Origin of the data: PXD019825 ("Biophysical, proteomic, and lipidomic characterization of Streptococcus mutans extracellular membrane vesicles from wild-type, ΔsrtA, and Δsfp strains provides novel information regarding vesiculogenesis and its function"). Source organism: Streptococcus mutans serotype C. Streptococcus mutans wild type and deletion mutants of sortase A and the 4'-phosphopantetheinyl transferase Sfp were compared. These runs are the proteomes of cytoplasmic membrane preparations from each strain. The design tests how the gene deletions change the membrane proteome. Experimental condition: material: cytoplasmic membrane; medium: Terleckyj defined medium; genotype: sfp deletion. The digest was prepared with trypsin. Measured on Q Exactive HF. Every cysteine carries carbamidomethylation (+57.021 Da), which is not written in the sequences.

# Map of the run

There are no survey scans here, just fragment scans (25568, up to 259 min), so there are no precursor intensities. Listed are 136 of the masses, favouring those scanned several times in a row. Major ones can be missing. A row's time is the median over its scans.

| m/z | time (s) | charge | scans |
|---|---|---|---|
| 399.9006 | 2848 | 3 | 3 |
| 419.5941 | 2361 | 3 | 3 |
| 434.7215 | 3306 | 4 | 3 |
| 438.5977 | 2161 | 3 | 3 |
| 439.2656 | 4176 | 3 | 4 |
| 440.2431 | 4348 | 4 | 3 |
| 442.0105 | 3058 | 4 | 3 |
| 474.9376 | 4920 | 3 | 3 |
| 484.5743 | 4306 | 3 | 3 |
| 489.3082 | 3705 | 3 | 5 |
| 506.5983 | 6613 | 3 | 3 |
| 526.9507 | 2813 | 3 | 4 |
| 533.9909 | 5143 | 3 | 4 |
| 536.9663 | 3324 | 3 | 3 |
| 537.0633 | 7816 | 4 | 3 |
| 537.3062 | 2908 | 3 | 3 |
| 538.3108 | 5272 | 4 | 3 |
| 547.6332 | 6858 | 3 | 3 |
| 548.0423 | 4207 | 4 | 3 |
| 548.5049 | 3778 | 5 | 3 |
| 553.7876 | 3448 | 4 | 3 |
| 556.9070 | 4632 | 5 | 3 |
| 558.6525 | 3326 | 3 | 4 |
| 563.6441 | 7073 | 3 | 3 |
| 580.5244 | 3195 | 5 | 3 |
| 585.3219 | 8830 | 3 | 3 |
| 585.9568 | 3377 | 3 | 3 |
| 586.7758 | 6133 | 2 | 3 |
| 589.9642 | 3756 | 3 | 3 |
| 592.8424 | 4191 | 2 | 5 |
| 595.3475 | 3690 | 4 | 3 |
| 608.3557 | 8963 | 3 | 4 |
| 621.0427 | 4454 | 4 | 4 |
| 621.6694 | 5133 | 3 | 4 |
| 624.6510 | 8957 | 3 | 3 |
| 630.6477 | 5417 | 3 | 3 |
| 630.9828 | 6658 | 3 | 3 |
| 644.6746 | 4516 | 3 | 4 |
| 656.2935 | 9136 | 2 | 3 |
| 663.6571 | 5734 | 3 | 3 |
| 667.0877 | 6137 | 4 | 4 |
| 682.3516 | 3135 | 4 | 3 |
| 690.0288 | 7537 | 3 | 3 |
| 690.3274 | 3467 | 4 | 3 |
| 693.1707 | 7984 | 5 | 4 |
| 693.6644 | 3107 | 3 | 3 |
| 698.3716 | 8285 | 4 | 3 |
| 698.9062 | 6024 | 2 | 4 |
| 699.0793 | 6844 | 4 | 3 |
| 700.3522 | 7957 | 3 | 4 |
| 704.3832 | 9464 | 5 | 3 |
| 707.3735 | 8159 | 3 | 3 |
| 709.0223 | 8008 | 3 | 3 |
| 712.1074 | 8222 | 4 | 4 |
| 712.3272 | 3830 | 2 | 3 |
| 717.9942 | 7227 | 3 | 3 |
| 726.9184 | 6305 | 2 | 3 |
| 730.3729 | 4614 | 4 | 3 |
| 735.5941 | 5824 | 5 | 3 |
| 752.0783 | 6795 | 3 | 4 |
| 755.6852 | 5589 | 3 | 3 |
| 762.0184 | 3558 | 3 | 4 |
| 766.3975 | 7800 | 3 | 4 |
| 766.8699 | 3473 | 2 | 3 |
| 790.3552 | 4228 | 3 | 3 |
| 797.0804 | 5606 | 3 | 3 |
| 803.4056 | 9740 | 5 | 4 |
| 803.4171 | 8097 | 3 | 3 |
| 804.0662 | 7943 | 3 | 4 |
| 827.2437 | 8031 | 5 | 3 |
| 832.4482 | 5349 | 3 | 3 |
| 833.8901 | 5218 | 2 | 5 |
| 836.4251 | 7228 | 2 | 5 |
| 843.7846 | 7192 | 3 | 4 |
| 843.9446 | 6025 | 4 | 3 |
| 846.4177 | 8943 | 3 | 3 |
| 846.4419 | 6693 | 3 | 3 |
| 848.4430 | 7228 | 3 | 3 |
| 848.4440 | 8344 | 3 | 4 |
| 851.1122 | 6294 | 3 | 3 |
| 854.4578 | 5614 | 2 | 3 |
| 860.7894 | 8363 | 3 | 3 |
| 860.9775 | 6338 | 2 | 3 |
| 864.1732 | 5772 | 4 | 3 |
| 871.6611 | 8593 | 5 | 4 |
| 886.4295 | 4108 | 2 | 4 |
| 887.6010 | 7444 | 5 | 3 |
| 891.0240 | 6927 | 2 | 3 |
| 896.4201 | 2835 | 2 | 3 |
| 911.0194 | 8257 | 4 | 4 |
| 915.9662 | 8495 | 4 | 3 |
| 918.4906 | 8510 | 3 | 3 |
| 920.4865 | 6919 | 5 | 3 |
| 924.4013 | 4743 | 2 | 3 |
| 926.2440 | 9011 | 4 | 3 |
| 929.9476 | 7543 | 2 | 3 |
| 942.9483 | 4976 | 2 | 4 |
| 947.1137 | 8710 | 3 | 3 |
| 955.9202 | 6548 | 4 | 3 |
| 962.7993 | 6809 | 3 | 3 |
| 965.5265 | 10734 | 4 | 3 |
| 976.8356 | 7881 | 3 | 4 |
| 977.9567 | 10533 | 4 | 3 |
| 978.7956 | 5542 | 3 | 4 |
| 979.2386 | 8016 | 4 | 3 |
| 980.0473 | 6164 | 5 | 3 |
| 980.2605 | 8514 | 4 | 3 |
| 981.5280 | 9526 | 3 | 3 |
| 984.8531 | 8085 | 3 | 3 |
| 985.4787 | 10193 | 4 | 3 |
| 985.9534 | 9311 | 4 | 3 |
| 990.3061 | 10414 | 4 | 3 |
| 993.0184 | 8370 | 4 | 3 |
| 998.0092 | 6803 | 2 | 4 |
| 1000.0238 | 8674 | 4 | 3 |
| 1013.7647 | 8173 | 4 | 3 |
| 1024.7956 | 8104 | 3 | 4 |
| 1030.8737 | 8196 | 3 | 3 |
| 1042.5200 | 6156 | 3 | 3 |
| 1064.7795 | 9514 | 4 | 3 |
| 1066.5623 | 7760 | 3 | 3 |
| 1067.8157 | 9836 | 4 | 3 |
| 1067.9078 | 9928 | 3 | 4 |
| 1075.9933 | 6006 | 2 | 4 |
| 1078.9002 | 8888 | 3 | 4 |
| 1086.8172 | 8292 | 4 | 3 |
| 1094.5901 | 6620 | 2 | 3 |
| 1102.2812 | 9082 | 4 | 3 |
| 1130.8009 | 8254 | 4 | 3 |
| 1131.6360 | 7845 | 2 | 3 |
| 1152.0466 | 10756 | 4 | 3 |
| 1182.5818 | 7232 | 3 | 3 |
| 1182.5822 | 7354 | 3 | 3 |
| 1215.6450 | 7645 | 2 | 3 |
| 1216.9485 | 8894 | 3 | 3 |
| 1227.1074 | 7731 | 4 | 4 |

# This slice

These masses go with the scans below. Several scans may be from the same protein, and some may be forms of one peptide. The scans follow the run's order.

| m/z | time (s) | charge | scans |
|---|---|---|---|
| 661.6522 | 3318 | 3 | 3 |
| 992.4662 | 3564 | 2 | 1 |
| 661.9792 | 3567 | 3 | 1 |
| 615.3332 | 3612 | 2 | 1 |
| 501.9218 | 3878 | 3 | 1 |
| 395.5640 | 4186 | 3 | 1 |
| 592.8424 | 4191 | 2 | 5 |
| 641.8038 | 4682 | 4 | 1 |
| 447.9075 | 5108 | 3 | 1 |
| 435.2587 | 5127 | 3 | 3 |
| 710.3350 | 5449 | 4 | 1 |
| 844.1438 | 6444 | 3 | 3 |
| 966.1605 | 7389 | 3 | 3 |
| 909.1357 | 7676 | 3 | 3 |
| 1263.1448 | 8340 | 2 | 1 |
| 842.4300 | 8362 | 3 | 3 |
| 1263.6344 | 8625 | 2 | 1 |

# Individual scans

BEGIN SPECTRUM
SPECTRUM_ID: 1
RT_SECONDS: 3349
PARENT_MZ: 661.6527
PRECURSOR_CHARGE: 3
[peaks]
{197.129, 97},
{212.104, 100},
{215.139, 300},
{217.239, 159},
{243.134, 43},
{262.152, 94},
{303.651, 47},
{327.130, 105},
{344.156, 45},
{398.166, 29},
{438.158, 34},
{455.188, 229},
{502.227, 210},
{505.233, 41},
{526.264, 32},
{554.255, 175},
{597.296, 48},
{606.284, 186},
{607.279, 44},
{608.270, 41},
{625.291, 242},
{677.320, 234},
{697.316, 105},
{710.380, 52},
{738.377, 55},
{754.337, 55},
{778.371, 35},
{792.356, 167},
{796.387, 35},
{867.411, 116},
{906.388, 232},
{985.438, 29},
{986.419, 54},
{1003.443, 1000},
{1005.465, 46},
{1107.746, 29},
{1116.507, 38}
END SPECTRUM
Peptide candidates: {"EIPDGGQVAIPNDATNESR": 0.99}
Protein: Lipoprotein (IGS65_008920, A0AAX1K2N1)
Fragment assignments: 1003.443 y(9)+ | 215.139 a(2)+ | 677.320 y(6)+ | 906.388 y(8)+ | 455.188 internal PDGGQ | 502.227 y(9)++ | 606.284 y(5)+ | 554.255 internal PDGGQV | 792.356 y(7)+ | 867.411 b(9)+ | 697.316 b(7)+ | 327.130 internal PND | 212.104 internal PN | 262.152 y(2)+ | 986.419 y(9)-NH3+ | 303.651 y(5)++ | 243.134 b(2)+ | 505.233 y(4)+ | 1116.507 y(10)+ | 778.371 b(8)-H2O+ | 796.387 b(8)+ | 985.438 y(9)-H2O+ | 398.166 internal PNDA

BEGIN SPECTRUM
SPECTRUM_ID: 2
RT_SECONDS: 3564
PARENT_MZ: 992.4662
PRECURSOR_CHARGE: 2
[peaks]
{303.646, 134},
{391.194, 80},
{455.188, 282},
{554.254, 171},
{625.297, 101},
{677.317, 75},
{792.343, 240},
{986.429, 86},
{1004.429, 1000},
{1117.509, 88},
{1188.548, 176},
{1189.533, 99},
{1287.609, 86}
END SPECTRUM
Against scan 1, the neutral mass is about 0.98 Da heavier. The peaks in common include scan 1's y(6)+ and y(7)+. Shifted by that mass: scan 1's y(9)+ to 1004.429, y(10)+ to 1117.509.
Peptide candidates: {"EIPDGGQVAIPN[Deamidated]DATNESR": 0.90}
Protein: Lipoprotein (IGS65_008920, A0AAX1K2N1)
Fragment assignments: 1004.429 y(9)+ | 455.188 internal PDGGQ | 792.343 y(7)+ | 1188.548 y(11)+ | 554.254 internal PDGGQV | 1117.509 y(10)+ | 986.429 y(9)-H2O+ | 1287.609 y(12)+ | 391.194 y(3)+ | 677.317 y(6)+

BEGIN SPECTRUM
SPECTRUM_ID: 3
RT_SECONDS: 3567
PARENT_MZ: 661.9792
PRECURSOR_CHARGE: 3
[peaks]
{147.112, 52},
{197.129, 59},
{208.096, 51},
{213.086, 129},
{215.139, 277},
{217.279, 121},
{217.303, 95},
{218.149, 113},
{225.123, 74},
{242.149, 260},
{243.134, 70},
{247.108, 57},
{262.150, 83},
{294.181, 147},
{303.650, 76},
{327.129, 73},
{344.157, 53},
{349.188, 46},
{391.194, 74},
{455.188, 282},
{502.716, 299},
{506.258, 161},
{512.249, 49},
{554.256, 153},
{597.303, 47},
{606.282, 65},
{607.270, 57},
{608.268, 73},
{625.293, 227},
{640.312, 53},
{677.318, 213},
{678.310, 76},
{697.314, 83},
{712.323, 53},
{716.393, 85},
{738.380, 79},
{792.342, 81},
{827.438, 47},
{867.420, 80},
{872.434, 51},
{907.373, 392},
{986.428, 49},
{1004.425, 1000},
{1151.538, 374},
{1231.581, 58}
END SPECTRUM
Peptide candidates: {"EIPDGGQVAIPN[Deamidated]DATNESR": 0.40, "something else": 0.60}
Protein: Lipoprotein (IGS65_008920, A0AAX1K2N1), if the peptide is right
Fragment assignments: 1004.425 y(9)+ | 907.373 y(8)+ | 502.716 y(9)++ | 455.188 internal PDGGQ | 215.139 a(2)+ | 677.318 y(6)+ | 554.256 internal PDGGQV | 213.086 internal PD | 697.314 b(7)+ | 262.150 y(2)+ | 792.342 y(7)+ | 867.420 b(9)+ | 391.194 y(3)+ | 225.123 b(2)-H2O+ | 327.129 internal PDGG | 243.134 b(2)+ | 606.282 y(5)+

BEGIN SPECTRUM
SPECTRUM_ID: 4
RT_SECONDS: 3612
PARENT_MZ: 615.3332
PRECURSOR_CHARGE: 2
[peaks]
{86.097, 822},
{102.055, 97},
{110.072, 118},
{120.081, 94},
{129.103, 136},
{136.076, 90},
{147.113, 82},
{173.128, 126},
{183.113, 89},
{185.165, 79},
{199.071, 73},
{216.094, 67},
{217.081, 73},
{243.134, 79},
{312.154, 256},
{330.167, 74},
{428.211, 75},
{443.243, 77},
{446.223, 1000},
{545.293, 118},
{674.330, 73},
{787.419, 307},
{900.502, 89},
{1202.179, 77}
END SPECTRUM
Peptide candidates: {"LSELLEVPSDK": 0.99}
Protein: ABC transporter ATP-binding protein (IGS65_002910, A0AAX1K4M4)
Fragment assignments: 446.223 y(4)+ | 86.097 imm. L/I | 787.419 y(7)+ | 312.154 b(3)-H2O+ | 129.103 y(1)-H2O+ | 173.128 a(2)+ | 545.293 y(5)+ | 102.055 imm. E | 900.502 y(8)+ | 183.113 b(2)-H2O+ | 147.113 y(1)+ | 243.134 internal EL | 443.243 b(4)+ | 428.211 y(4)-H2O+ | 330.167 b(3)+ | 199.071 internal SE-H2O | 217.081 internal SE | 674.330 y(6)+

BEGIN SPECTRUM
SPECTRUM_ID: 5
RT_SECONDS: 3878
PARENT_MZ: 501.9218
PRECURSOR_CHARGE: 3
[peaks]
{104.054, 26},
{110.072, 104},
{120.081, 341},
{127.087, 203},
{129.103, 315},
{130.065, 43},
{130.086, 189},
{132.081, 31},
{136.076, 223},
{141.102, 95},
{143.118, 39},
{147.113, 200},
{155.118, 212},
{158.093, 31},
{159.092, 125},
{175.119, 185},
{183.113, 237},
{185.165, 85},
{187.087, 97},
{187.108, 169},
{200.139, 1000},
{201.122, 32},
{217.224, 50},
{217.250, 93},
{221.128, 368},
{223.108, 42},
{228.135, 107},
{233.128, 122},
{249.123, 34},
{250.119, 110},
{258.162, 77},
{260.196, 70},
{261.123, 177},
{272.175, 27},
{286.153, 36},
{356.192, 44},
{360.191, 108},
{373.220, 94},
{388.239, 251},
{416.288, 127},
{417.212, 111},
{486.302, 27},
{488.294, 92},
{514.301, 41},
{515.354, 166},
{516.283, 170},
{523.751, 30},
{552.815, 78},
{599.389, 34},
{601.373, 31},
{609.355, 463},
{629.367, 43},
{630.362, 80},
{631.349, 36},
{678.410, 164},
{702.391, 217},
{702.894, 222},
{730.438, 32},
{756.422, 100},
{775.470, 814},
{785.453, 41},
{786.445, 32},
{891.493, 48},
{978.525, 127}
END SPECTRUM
Peptide candidates: {"TFNYSGSMKDLLK": 0.90}
Protein: ABC transporter ATP-binding protein (IGS65_002910, A0AAX1K4M4)
Fragment assignments: 221.128 a(2)+ | 120.081 imm. F | 129.103 y(1)-H2O+ | 136.076 imm. Y | 147.113 y(1)+ | 130.086 y(1)-NH3+ | 978.525 y(9)+ | 260.196 y(2)+ | 891.493 y(8)+ | 249.123 b(2)+ | 104.054 imm. M

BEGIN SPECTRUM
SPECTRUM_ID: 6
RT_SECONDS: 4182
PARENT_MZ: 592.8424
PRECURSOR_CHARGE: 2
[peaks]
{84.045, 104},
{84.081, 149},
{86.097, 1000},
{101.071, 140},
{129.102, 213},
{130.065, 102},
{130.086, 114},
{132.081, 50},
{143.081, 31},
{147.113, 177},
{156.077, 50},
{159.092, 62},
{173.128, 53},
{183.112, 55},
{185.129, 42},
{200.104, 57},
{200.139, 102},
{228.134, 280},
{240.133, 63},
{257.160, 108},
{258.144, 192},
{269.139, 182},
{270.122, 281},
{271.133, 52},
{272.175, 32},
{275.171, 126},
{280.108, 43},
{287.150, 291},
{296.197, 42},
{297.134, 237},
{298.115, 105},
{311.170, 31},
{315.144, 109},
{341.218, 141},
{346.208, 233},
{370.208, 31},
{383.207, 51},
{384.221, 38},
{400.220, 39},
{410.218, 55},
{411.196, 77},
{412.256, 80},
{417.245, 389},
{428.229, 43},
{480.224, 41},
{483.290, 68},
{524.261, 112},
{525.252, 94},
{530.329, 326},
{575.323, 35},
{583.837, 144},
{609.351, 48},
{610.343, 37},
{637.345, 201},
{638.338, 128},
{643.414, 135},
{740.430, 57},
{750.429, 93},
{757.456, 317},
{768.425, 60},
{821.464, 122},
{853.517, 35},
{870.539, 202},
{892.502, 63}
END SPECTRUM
Peptide candidates: {"QWINIIAAQK": 0.99}
Protein: Lipoprotein (IGS65_008920, A0AAX1K2N1)
Fragment assignments: 86.097 imm. L/I | 417.245 y(4)+ | 530.329 y(5)+ | 757.456 y(7)+ | 287.150 a(2)+ | 228.134 internal IN | 297.134 b(2)-H2O+ | 346.208 y(3)+ | 129.102 y(1)-H2O+ | 870.539 y(8)+ | 637.345 b(5)-H2O+ | 258.144 y(2)-NH3+ | 147.113 y(1)+ | 84.081 imm. K-NH3 | 583.837 precursor-H2O++ | 341.218 internal INI | 101.071 a(1)+ | 643.414 y(6)+ | 275.171 y(2)+ | 821.464 b(7)-H2O+ | 130.086 y(1)-NH3+ | 524.261 b(4)-H2O+ | 315.144 b(2)+ | 257.160 y(2)-H2O+ | 298.115 b(2)-NH3+ | 84.045 imm. Q-NH3 | 200.139 internal IN-CO | 750.429 b(6)-H2O+ | 412.256 internal NIIA | 892.502 b(8)-H2O+ | 159.092 imm. W | 740.430 y(7)-NH3+ | 200.104 internal AQ | 410.218 b(3)-H2O+ | 428.229 b(3)+ | 185.129 internal IA | 400.220 y(4)-NH3+ | 384.221 internal IAAQ | 853.517 y(8)-NH3+ | 143.081 internal AA

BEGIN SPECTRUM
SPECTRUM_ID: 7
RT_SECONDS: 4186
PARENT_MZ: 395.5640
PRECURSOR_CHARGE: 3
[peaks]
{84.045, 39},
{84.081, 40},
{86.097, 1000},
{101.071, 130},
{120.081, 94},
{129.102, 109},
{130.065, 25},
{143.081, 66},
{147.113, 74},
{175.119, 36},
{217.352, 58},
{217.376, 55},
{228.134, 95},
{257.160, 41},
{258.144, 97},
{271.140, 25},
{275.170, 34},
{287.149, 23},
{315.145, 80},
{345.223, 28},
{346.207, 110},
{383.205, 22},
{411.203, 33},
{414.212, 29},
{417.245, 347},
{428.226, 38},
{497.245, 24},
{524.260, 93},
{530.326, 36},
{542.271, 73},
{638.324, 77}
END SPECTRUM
Same neutral mass as scan 6, in a different charge state and at about the same time. Shared peaks include scan 6's b(2)+, b(3)+, y(1)+, y(2)+, y(3)+, y(4)+ and y(5)+.
Peptide candidates: {"QWINIIAAQK": 0.99}
Protein: Lipoprotein (IGS65_008920, A0AAX1K2N1)
Fragment assignments: 86.097 imm. L/I | 417.245 y(4)+ | 101.071 a(1)+ | 346.207 y(3)+ | 129.102 y(1)-H2O+ | 258.144 y(2)-NH3+ | 228.134 internal IN | 524.260 b(4)-H2O+ | 315.145 b(2)+ | 638.324 b(5)-NH3+ | 147.113 y(1)+ | 542.271 b(4)+ | 143.081 internal AA | 257.160 y(2)-H2O+ | 84.081 imm. K-NH3 | 84.045 imm. Q-NH3 | 428.226 b(3)+ | 530.326 y(5)+ | 275.170 y(2)+ | 411.203 b(3)-NH3+ | 414.212 internal WIN | 271.140 internal AAQ | 287.149 a(2)+

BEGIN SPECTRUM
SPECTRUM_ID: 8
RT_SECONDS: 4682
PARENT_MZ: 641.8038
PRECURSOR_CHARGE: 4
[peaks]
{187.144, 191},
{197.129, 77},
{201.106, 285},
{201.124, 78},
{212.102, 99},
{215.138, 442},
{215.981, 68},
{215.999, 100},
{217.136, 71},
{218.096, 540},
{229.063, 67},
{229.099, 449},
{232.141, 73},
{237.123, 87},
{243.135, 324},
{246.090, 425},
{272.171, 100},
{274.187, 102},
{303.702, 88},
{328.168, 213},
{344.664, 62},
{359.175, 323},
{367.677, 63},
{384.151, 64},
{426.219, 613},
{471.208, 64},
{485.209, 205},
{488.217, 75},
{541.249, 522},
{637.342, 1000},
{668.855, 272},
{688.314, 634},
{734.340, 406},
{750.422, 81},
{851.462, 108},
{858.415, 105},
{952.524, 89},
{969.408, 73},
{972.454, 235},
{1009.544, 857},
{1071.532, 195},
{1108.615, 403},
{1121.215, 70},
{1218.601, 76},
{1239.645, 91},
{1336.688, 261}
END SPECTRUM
Peptide candidates: {"LTYPNGDVYEGHFVNGIFN[Deamidated]GHGR": 0.90}
Protein: MORN repeat protein (IGS65_007980, A0AAX1K1H2)
Fragment assignments: 688.314 y(6)+ | 426.219 y(4)+ | 541.249 y(5)+ | 215.138 b(2)+ | 972.454 y(9)+ | 1071.532 y(10)+ | 187.144 a(2)+ | 858.415 y(8)+ | 197.129 b(2)-H2O+ | 1218.601 y(11)+ | 232.141 y(2)+ | 384.151 internal PNGD | 344.664 y(6)++

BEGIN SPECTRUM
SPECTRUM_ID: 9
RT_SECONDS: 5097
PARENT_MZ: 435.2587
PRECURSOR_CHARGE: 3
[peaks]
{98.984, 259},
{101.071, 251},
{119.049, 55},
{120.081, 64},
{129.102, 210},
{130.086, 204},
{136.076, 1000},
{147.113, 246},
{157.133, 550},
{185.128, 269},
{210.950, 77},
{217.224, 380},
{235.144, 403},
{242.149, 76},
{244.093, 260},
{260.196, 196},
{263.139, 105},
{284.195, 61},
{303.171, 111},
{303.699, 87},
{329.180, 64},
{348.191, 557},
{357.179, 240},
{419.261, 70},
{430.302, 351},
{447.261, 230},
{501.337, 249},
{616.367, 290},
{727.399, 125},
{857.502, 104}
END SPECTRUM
Peptide candidates: {"ALYVLQDAGLIK": 0.99}
Protein: Lipoprotein (IGS65_008920, A0AAX1K2N1)
Fragment assignments: 136.076 imm. Y | 348.191 b(3)+ | 157.133 a(2)+ | 235.144 internal YV-CO | 430.302 y(4)+ | 616.367 y(6)+ | 185.128 b(2)+ | 244.093 internal QD | 101.071 imm. Q | 501.337 y(5)+ | 147.113 y(1)+ | 357.179 internal LQD | 447.261 b(4)+ | 129.102 y(1)-H2O+ | 130.086 y(1)-NH3+ | 260.196 y(2)+ | 727.399 y(7)-NH3+ | 263.139 internal YV | 857.502 y(8)+ | 242.149 internal LQ | 284.195 internal GLI

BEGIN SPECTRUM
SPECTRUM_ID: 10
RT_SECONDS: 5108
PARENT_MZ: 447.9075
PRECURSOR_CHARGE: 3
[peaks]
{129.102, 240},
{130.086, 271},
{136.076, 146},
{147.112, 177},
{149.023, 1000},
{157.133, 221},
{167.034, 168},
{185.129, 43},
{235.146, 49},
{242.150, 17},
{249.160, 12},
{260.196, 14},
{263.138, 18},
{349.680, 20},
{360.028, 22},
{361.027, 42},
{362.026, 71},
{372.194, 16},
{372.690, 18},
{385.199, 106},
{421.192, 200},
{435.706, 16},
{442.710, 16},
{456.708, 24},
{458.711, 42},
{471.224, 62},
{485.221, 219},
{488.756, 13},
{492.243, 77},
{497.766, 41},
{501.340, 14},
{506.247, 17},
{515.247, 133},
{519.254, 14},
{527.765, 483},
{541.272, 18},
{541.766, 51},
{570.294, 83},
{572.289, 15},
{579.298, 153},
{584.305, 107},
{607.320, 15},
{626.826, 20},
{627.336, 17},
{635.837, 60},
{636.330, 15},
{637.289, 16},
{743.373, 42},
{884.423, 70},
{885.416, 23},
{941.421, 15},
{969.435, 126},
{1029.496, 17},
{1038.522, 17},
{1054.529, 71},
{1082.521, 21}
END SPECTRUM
Compared with scan 9, the neutral mass is about 37.95 Da heavier. The peaks in common include that scan's b(2)+, y(1)+, y(2)+ and y(5)+.
Peptide candidates: {"ALYVLQDAGLIK, carrying a calcium ion in place of two protons (+37.947 Da) at an undetermined site": 0.90}
Protein: Lipoprotein (IGS65_008920, A0AAX1K2N1)
Fragment assignments: 130.086 y(1)-NH3+ | 129.102 y(1)-H2O+ | 157.133 a(2)+ | 147.112 y(1)+ | 579.298 y(10)++ | 136.076 imm. Y | 969.435 b(9)+ | 570.294 y(10)-H2O++ | 1054.529 a(10)+ | 635.837 y(11)++ | 185.129 b(2)+ | 497.766 y(9)++ | 1082.521 b(10)+ | 242.150 internal AGL | 637.289 y(6)-NH3+ | 260.196 y(2)+ | 501.340 y(5)+ | 488.756 y(9)-H2O++

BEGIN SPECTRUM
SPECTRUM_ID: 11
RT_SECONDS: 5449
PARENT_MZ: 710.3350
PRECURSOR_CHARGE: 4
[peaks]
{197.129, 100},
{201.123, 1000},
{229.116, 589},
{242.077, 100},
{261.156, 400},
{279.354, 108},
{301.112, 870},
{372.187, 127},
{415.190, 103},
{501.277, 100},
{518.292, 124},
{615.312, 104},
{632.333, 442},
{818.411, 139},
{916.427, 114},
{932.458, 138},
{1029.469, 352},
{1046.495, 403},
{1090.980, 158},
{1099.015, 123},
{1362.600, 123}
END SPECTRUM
Peptide candidates: {"NGEIDINSFQHYNFLNNWNKENK": 0.90}
Protein: Lipoprotein (IGS65_008920, A0AAX1K2N1)
Fragment assignments: 201.123 internal ID-CO | 301.112 b(3)+ | 229.116 internal ID | 632.333 y(5)+ | 1046.495 y(8)+ | 261.156 y(2)+ | 1029.469 y(8)-NH3+ | 818.411 y(6)+ | 932.458 y(7)+ | 372.187 y(3)-H2O+ | 518.292 y(4)+ | 1099.015 y(17)++ | 916.427 y(14)-NH3++ | 615.312 y(5)-NH3+

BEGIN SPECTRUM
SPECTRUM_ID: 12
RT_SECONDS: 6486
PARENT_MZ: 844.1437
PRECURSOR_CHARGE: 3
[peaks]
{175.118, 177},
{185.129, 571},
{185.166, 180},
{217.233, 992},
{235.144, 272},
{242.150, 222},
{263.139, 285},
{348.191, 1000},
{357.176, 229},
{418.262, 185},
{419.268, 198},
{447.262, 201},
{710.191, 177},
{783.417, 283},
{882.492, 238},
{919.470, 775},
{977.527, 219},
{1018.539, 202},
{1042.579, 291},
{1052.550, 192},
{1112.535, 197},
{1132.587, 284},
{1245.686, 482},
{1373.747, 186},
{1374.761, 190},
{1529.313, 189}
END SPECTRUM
Against scan 9, this peptide measures about 1226.65 Da heavier. The peaks in common include scan 9's b(2)+, b(3)+ and b(4)+. Shifted by that mass: that scan's y(1)+ to 1373.747 (y(13)+ here).
Peptide candidates: {"ALYVLQDAGLIKLNVSGDELATVK": 0.90}
Protein: Lipoprotein (IGS65_008920, A0AAX1K2N1)
Fragment assignments: 348.191 b(3)+ | 919.470 y(9)+ | 185.129 b(2)+ | 1245.686 y(12)+ | 1042.579 y(20)++ | 263.139 internal YV | 1132.587 y(11)+ | 235.144 internal YV-CO | 357.176 internal LQD | 242.150 internal LQ | 977.527 y(19)-NH3++ | 1018.539 y(10)+ | 447.262 b(4)+ | 1374.761 y(13)+ M+1 | 1373.747 y(13)+ | 418.262 y(4)+

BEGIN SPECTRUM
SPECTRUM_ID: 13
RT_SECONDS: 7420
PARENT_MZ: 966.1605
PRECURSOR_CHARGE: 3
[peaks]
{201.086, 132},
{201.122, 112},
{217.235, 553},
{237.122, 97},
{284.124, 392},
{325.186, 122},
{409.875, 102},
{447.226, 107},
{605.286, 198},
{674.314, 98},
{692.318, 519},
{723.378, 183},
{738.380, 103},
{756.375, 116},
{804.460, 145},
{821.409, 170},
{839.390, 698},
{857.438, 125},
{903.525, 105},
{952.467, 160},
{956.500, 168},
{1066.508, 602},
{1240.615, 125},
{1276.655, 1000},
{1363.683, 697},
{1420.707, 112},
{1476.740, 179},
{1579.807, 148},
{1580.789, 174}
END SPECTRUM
Peptide candidates: {"ENKGDLVTVAETYISPINLFSGTENGK": 0.90}
Protein: Lipoprotein (IGS65_008920, A0AAX1K2N1)
Fragment assignments: 1276.655 y(12)+ | 839.390 y(8)+ | 1363.683 y(13)+ | 1066.508 y(10)+ | 692.318 y(7)+ | 605.286 y(6)+ | 1476.740 y(14)+ | 956.500 b(9)+ | 952.467 y(9)+ | 201.086 internal AE | 857.438 b(8)+ | 1240.615 b(12)-NH3+ | 325.186 internal PIN | 756.375 b(7)+ | 1420.707 b(13)+ | 201.122 internal VT | 447.226 y(4)+ | 738.380 b(7)-H2O+ | 674.314 y(7)-H2O+

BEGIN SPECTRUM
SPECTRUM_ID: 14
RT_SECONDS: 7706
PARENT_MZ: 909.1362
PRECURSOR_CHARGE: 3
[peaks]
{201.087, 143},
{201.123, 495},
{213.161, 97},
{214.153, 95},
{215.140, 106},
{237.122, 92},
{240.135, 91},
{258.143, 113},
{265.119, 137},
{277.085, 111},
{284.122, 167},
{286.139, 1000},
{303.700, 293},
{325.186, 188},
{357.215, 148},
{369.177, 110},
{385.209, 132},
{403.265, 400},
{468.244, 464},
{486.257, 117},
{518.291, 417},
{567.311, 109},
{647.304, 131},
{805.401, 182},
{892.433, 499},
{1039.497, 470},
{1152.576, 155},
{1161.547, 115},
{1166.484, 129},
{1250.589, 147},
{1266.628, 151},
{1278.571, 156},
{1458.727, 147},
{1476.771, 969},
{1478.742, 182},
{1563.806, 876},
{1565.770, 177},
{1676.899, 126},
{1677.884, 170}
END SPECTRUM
Peptide candidates: {"GDLVTVAETYISPINLFSGTEN[Deamidated]GKAK": 0.98}
Protein: Lipoprotein (IGS65_008920, A0AAX1K2N1)
Fragment assignments: 286.139 b(3)+ | 1476.771 y(14)+ | 1563.806 y(15)+ | 892.433 y(9)+ | 201.123 y(2)-NH3+ | 1039.497 y(10)+ | 468.244 b(5)-H2O+ | 518.291 y(5)+ | 403.265 y(4)+ | 325.186 internal PIN | 805.401 y(8)+ | 1152.576 y(11)+ | 1266.628 y(12)+ | 357.215 a(4)+ | 201.087 internal AE | 265.119 internal TY | 385.209 b(4)+ | 1676.899 y(16)+ | 486.257 b(5)+ | 258.143 a(3)+ | 567.311 b(6)-H2O+ | 213.161 internal LV | 237.122 internal TY-CO

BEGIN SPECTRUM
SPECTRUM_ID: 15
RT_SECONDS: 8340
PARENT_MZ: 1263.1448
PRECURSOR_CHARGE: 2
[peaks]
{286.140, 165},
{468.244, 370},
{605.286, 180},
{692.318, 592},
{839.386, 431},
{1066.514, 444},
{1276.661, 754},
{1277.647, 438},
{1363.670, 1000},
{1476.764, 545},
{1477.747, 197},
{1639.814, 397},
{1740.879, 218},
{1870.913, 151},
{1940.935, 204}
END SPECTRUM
Against scan 13, the neutral mass is about 371.18 Da lighter. Shared peaks include that scan's y(6)+, y(7)+, y(8)+, y(10)+, y(12)+, y(13)+ and y(14)+.
Peptide candidates: {"GDLVTVAETYISPINLFSGTENGK": 0.90}
Protein: Lipoprotein (IGS65_008920, A0AAX1K2N1)
Fragment assignments: 1363.670 y(13)+ | 1276.661 y(12)+ | 692.318 y(7)+ | 1476.764 y(14)+ | 1066.514 y(10)+ | 839.386 y(8)+ | 1639.814 y(15)+ | 468.244 b(5)-H2O+ | 1740.879 y(16)+ | 1940.935 y(18)+ | 605.286 y(6)+ | 286.140 b(3)+

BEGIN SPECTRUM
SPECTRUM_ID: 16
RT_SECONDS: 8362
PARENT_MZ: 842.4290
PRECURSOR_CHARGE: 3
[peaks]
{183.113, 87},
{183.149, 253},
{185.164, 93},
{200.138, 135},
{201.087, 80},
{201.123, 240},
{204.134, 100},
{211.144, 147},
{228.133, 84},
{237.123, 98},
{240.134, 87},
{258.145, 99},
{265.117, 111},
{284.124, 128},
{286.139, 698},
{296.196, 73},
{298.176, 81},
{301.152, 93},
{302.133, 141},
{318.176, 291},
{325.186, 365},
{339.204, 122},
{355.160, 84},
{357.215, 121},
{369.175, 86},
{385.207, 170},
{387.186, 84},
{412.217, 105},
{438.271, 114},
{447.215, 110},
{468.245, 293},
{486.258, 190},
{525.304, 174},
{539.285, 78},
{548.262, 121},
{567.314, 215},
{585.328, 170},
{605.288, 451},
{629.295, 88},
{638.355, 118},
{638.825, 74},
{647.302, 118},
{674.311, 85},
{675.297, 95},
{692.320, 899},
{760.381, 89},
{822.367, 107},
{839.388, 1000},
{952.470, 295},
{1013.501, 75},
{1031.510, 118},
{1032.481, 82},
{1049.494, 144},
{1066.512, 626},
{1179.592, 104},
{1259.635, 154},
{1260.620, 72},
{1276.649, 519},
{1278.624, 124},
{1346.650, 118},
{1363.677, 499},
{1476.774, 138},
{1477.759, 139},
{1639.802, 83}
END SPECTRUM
Same neutral mass as scan 15, in a different charge state and at about the same time. Shared peaks include scan 15's y(6)+, y(7)+, y(8)+, y(10)+, y(12)+, y(13)+, y(14)+ and y(15)+.
Peptide candidates: {"GDLVTVAETYISPINLFSGTENGK": 0.99}
Protein: Lipoprotein (IGS65_008920, A0AAX1K2N1)
Fragment assignments: 839.388 y(8)+ | 692.320 y(7)+ | 286.139 b(3)+ | 1066.512 y(10)+ | 1276.649 y(12)+ | 1363.677 y(13)+ | 605.288 y(6)+ | 325.186 internal PIN | 952.470 y(9)+ | 468.245 b(5)-H2O+ | 318.176 y(3)+ | 183.149 internal PI-CO | 201.123 internal VT | 567.314 b(6)-H2O+ | 486.258 b(5)+ | 385.207 b(4)+ | 585.328 b(6)+ | 1259.635 y(12)-NH3+ | 211.144 internal PI | 1049.494 b(10)+ | 302.133 internal AET | 1476.774 y(14)+ | 200.138 internal IN-CO | 284.124 internal AET-H2O | 357.215 a(4)+ | 548.262 y(5)+ | 638.355 b(7)-H2O+ | 1031.510 b(10)-H2O+ | 1346.650 y(13)-NH3+ | 438.271 internal PINL | 265.117 internal TY | 447.215 y(4)+ | 822.367 y(8)-NH3+ | 412.217 internal SPIN | 1179.592 y(11)+ | 204.134 y(2)+ | 258.145 a(3)+ | 237.123 internal TY-CO | 675.297 y(7)-NH3+ | 301.152 y(3)-NH3+ | 183.113 internal VT-H2O | 674.311 y(7)-H2O+ | 228.133 internal IN | 1639.802 y(15)+ | 298.176 internal ISP | 201.087 internal AE | 638.825 y(12)++

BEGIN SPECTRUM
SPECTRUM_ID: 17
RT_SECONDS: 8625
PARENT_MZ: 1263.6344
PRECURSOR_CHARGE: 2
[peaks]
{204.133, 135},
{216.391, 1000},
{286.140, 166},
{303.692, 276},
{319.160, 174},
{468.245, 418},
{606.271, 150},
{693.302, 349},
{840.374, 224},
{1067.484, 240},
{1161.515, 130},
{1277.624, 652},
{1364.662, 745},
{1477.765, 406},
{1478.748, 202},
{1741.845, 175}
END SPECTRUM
Against scan 15, this peptide measures about 0.98 Da heavier. Shared peaks include scan 15's b(3)+. Shifted by that mass: scan 15's y(6)+ to 606.271, y(7)+ to 693.302, y(8)+ to 840.374, y(10)+ to 1067.484, y(12)+ to 1277.624.
Peptide candidates: {"GDLVTVAETYISPINLFSGTEN[Deamidated]GK": 0.90}
Protein: Lipoprotein (IGS65_008920, A0AAX1K2N1)
Fragment assignments: 1364.662 y(13)+ | 1277.624 y(12)+ | 468.245 b(5)-H2O+ | 1477.765 y(14)+ | 693.302 y(7)+ | 1067.484 y(10)+ | 840.374 y(8)+ | 1741.845 y(16)+ | 319.160 y(3)+ | 286.140 b(3)+ | 606.271 y(6)+ | 204.133 y(2)+

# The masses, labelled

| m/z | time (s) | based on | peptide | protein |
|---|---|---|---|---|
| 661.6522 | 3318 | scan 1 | EIPDGGQVAIPNDATNESR | Lipoprotein (A0AAX1K2N1) |
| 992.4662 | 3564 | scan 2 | EIPDGGQVAIPN[Deamidated]DATNESR | Lipoprotein (A0AAX1K2N1) |
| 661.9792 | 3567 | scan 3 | EIPDGGQVAIPN[Deamidated]DATNESR (only a guess) | Lipoprotein (A0AAX1K2N1), if the peptide is right |
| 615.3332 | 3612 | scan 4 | LSELLEVPSDK | ABC transporter ATP-binding protein (A0AAX1K4M4) |
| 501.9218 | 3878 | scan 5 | TFNYSGSMKDLLK | ABC transporter ATP-binding protein (A0AAX1K4M4) |
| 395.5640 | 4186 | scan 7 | QWINIIAAQK | Lipoprotein (A0AAX1K2N1) |
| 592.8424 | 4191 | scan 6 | QWINIIAAQK | Lipoprotein (A0AAX1K2N1) |
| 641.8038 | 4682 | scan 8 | LTYPNGDVYEGHFVNGIFN[Deamidated]GHGR | MORN repeat protein (A0AAX1K1H2) |
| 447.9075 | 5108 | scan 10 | ALYVLQDAGLIK + a calcium ion in place of two protons (+37.947 Da) (site open) | Lipoprotein (A0AAX1K2N1) |
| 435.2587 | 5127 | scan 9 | ALYVLQDAGLIK | Lipoprotein (A0AAX1K2N1) |
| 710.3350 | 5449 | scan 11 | NGEIDINSFQHYNFLNNWNKENK | Lipoprotein (A0AAX1K2N1) |
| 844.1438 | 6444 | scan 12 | ALYVLQDAGLIKLNVSGDELATVK | Lipoprotein (A0AAX1K2N1) |
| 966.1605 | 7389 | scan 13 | ENKGDLVTVAETYISPINLFSGTENGK | Lipoprotein (A0AAX1K2N1) |
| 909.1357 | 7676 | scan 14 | GDLVTVAETYISPINLFSGTEN[Deamidated]GKAK | Lipoprotein (A0AAX1K2N1) |
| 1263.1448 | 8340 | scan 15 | GDLVTVAETYISPINLFSGTENGK | Lipoprotein (A0AAX1K2N1) |
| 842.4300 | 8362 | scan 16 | GDLVTVAETYISPINLFSGTENGK | Lipoprotein (A0AAX1K2N1) |
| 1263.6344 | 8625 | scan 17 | GDLVTVAETYISPINLFSGTEN[Deamidated]GK | Lipoprotein (A0AAX1K2N1) |

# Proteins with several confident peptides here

- Scans 1, 2, 6, 7, 9, 10, 11, 12, 13, 14, 15, 16 and 17: 8 peptides of Lipoprotein (IGS65_008920, A0AAX1K2N1). These scans cover residues 78-126, 132-174 and 232-241 of its 280 residues. Scan 3 may belong here too.
- Scans 4 and 5: 2 peptides of ABC transporter ATP-binding protein (IGS65_002910, A0AAX1K4M4). These scans cover residues 120-130 and 239-251 of its 286 residues.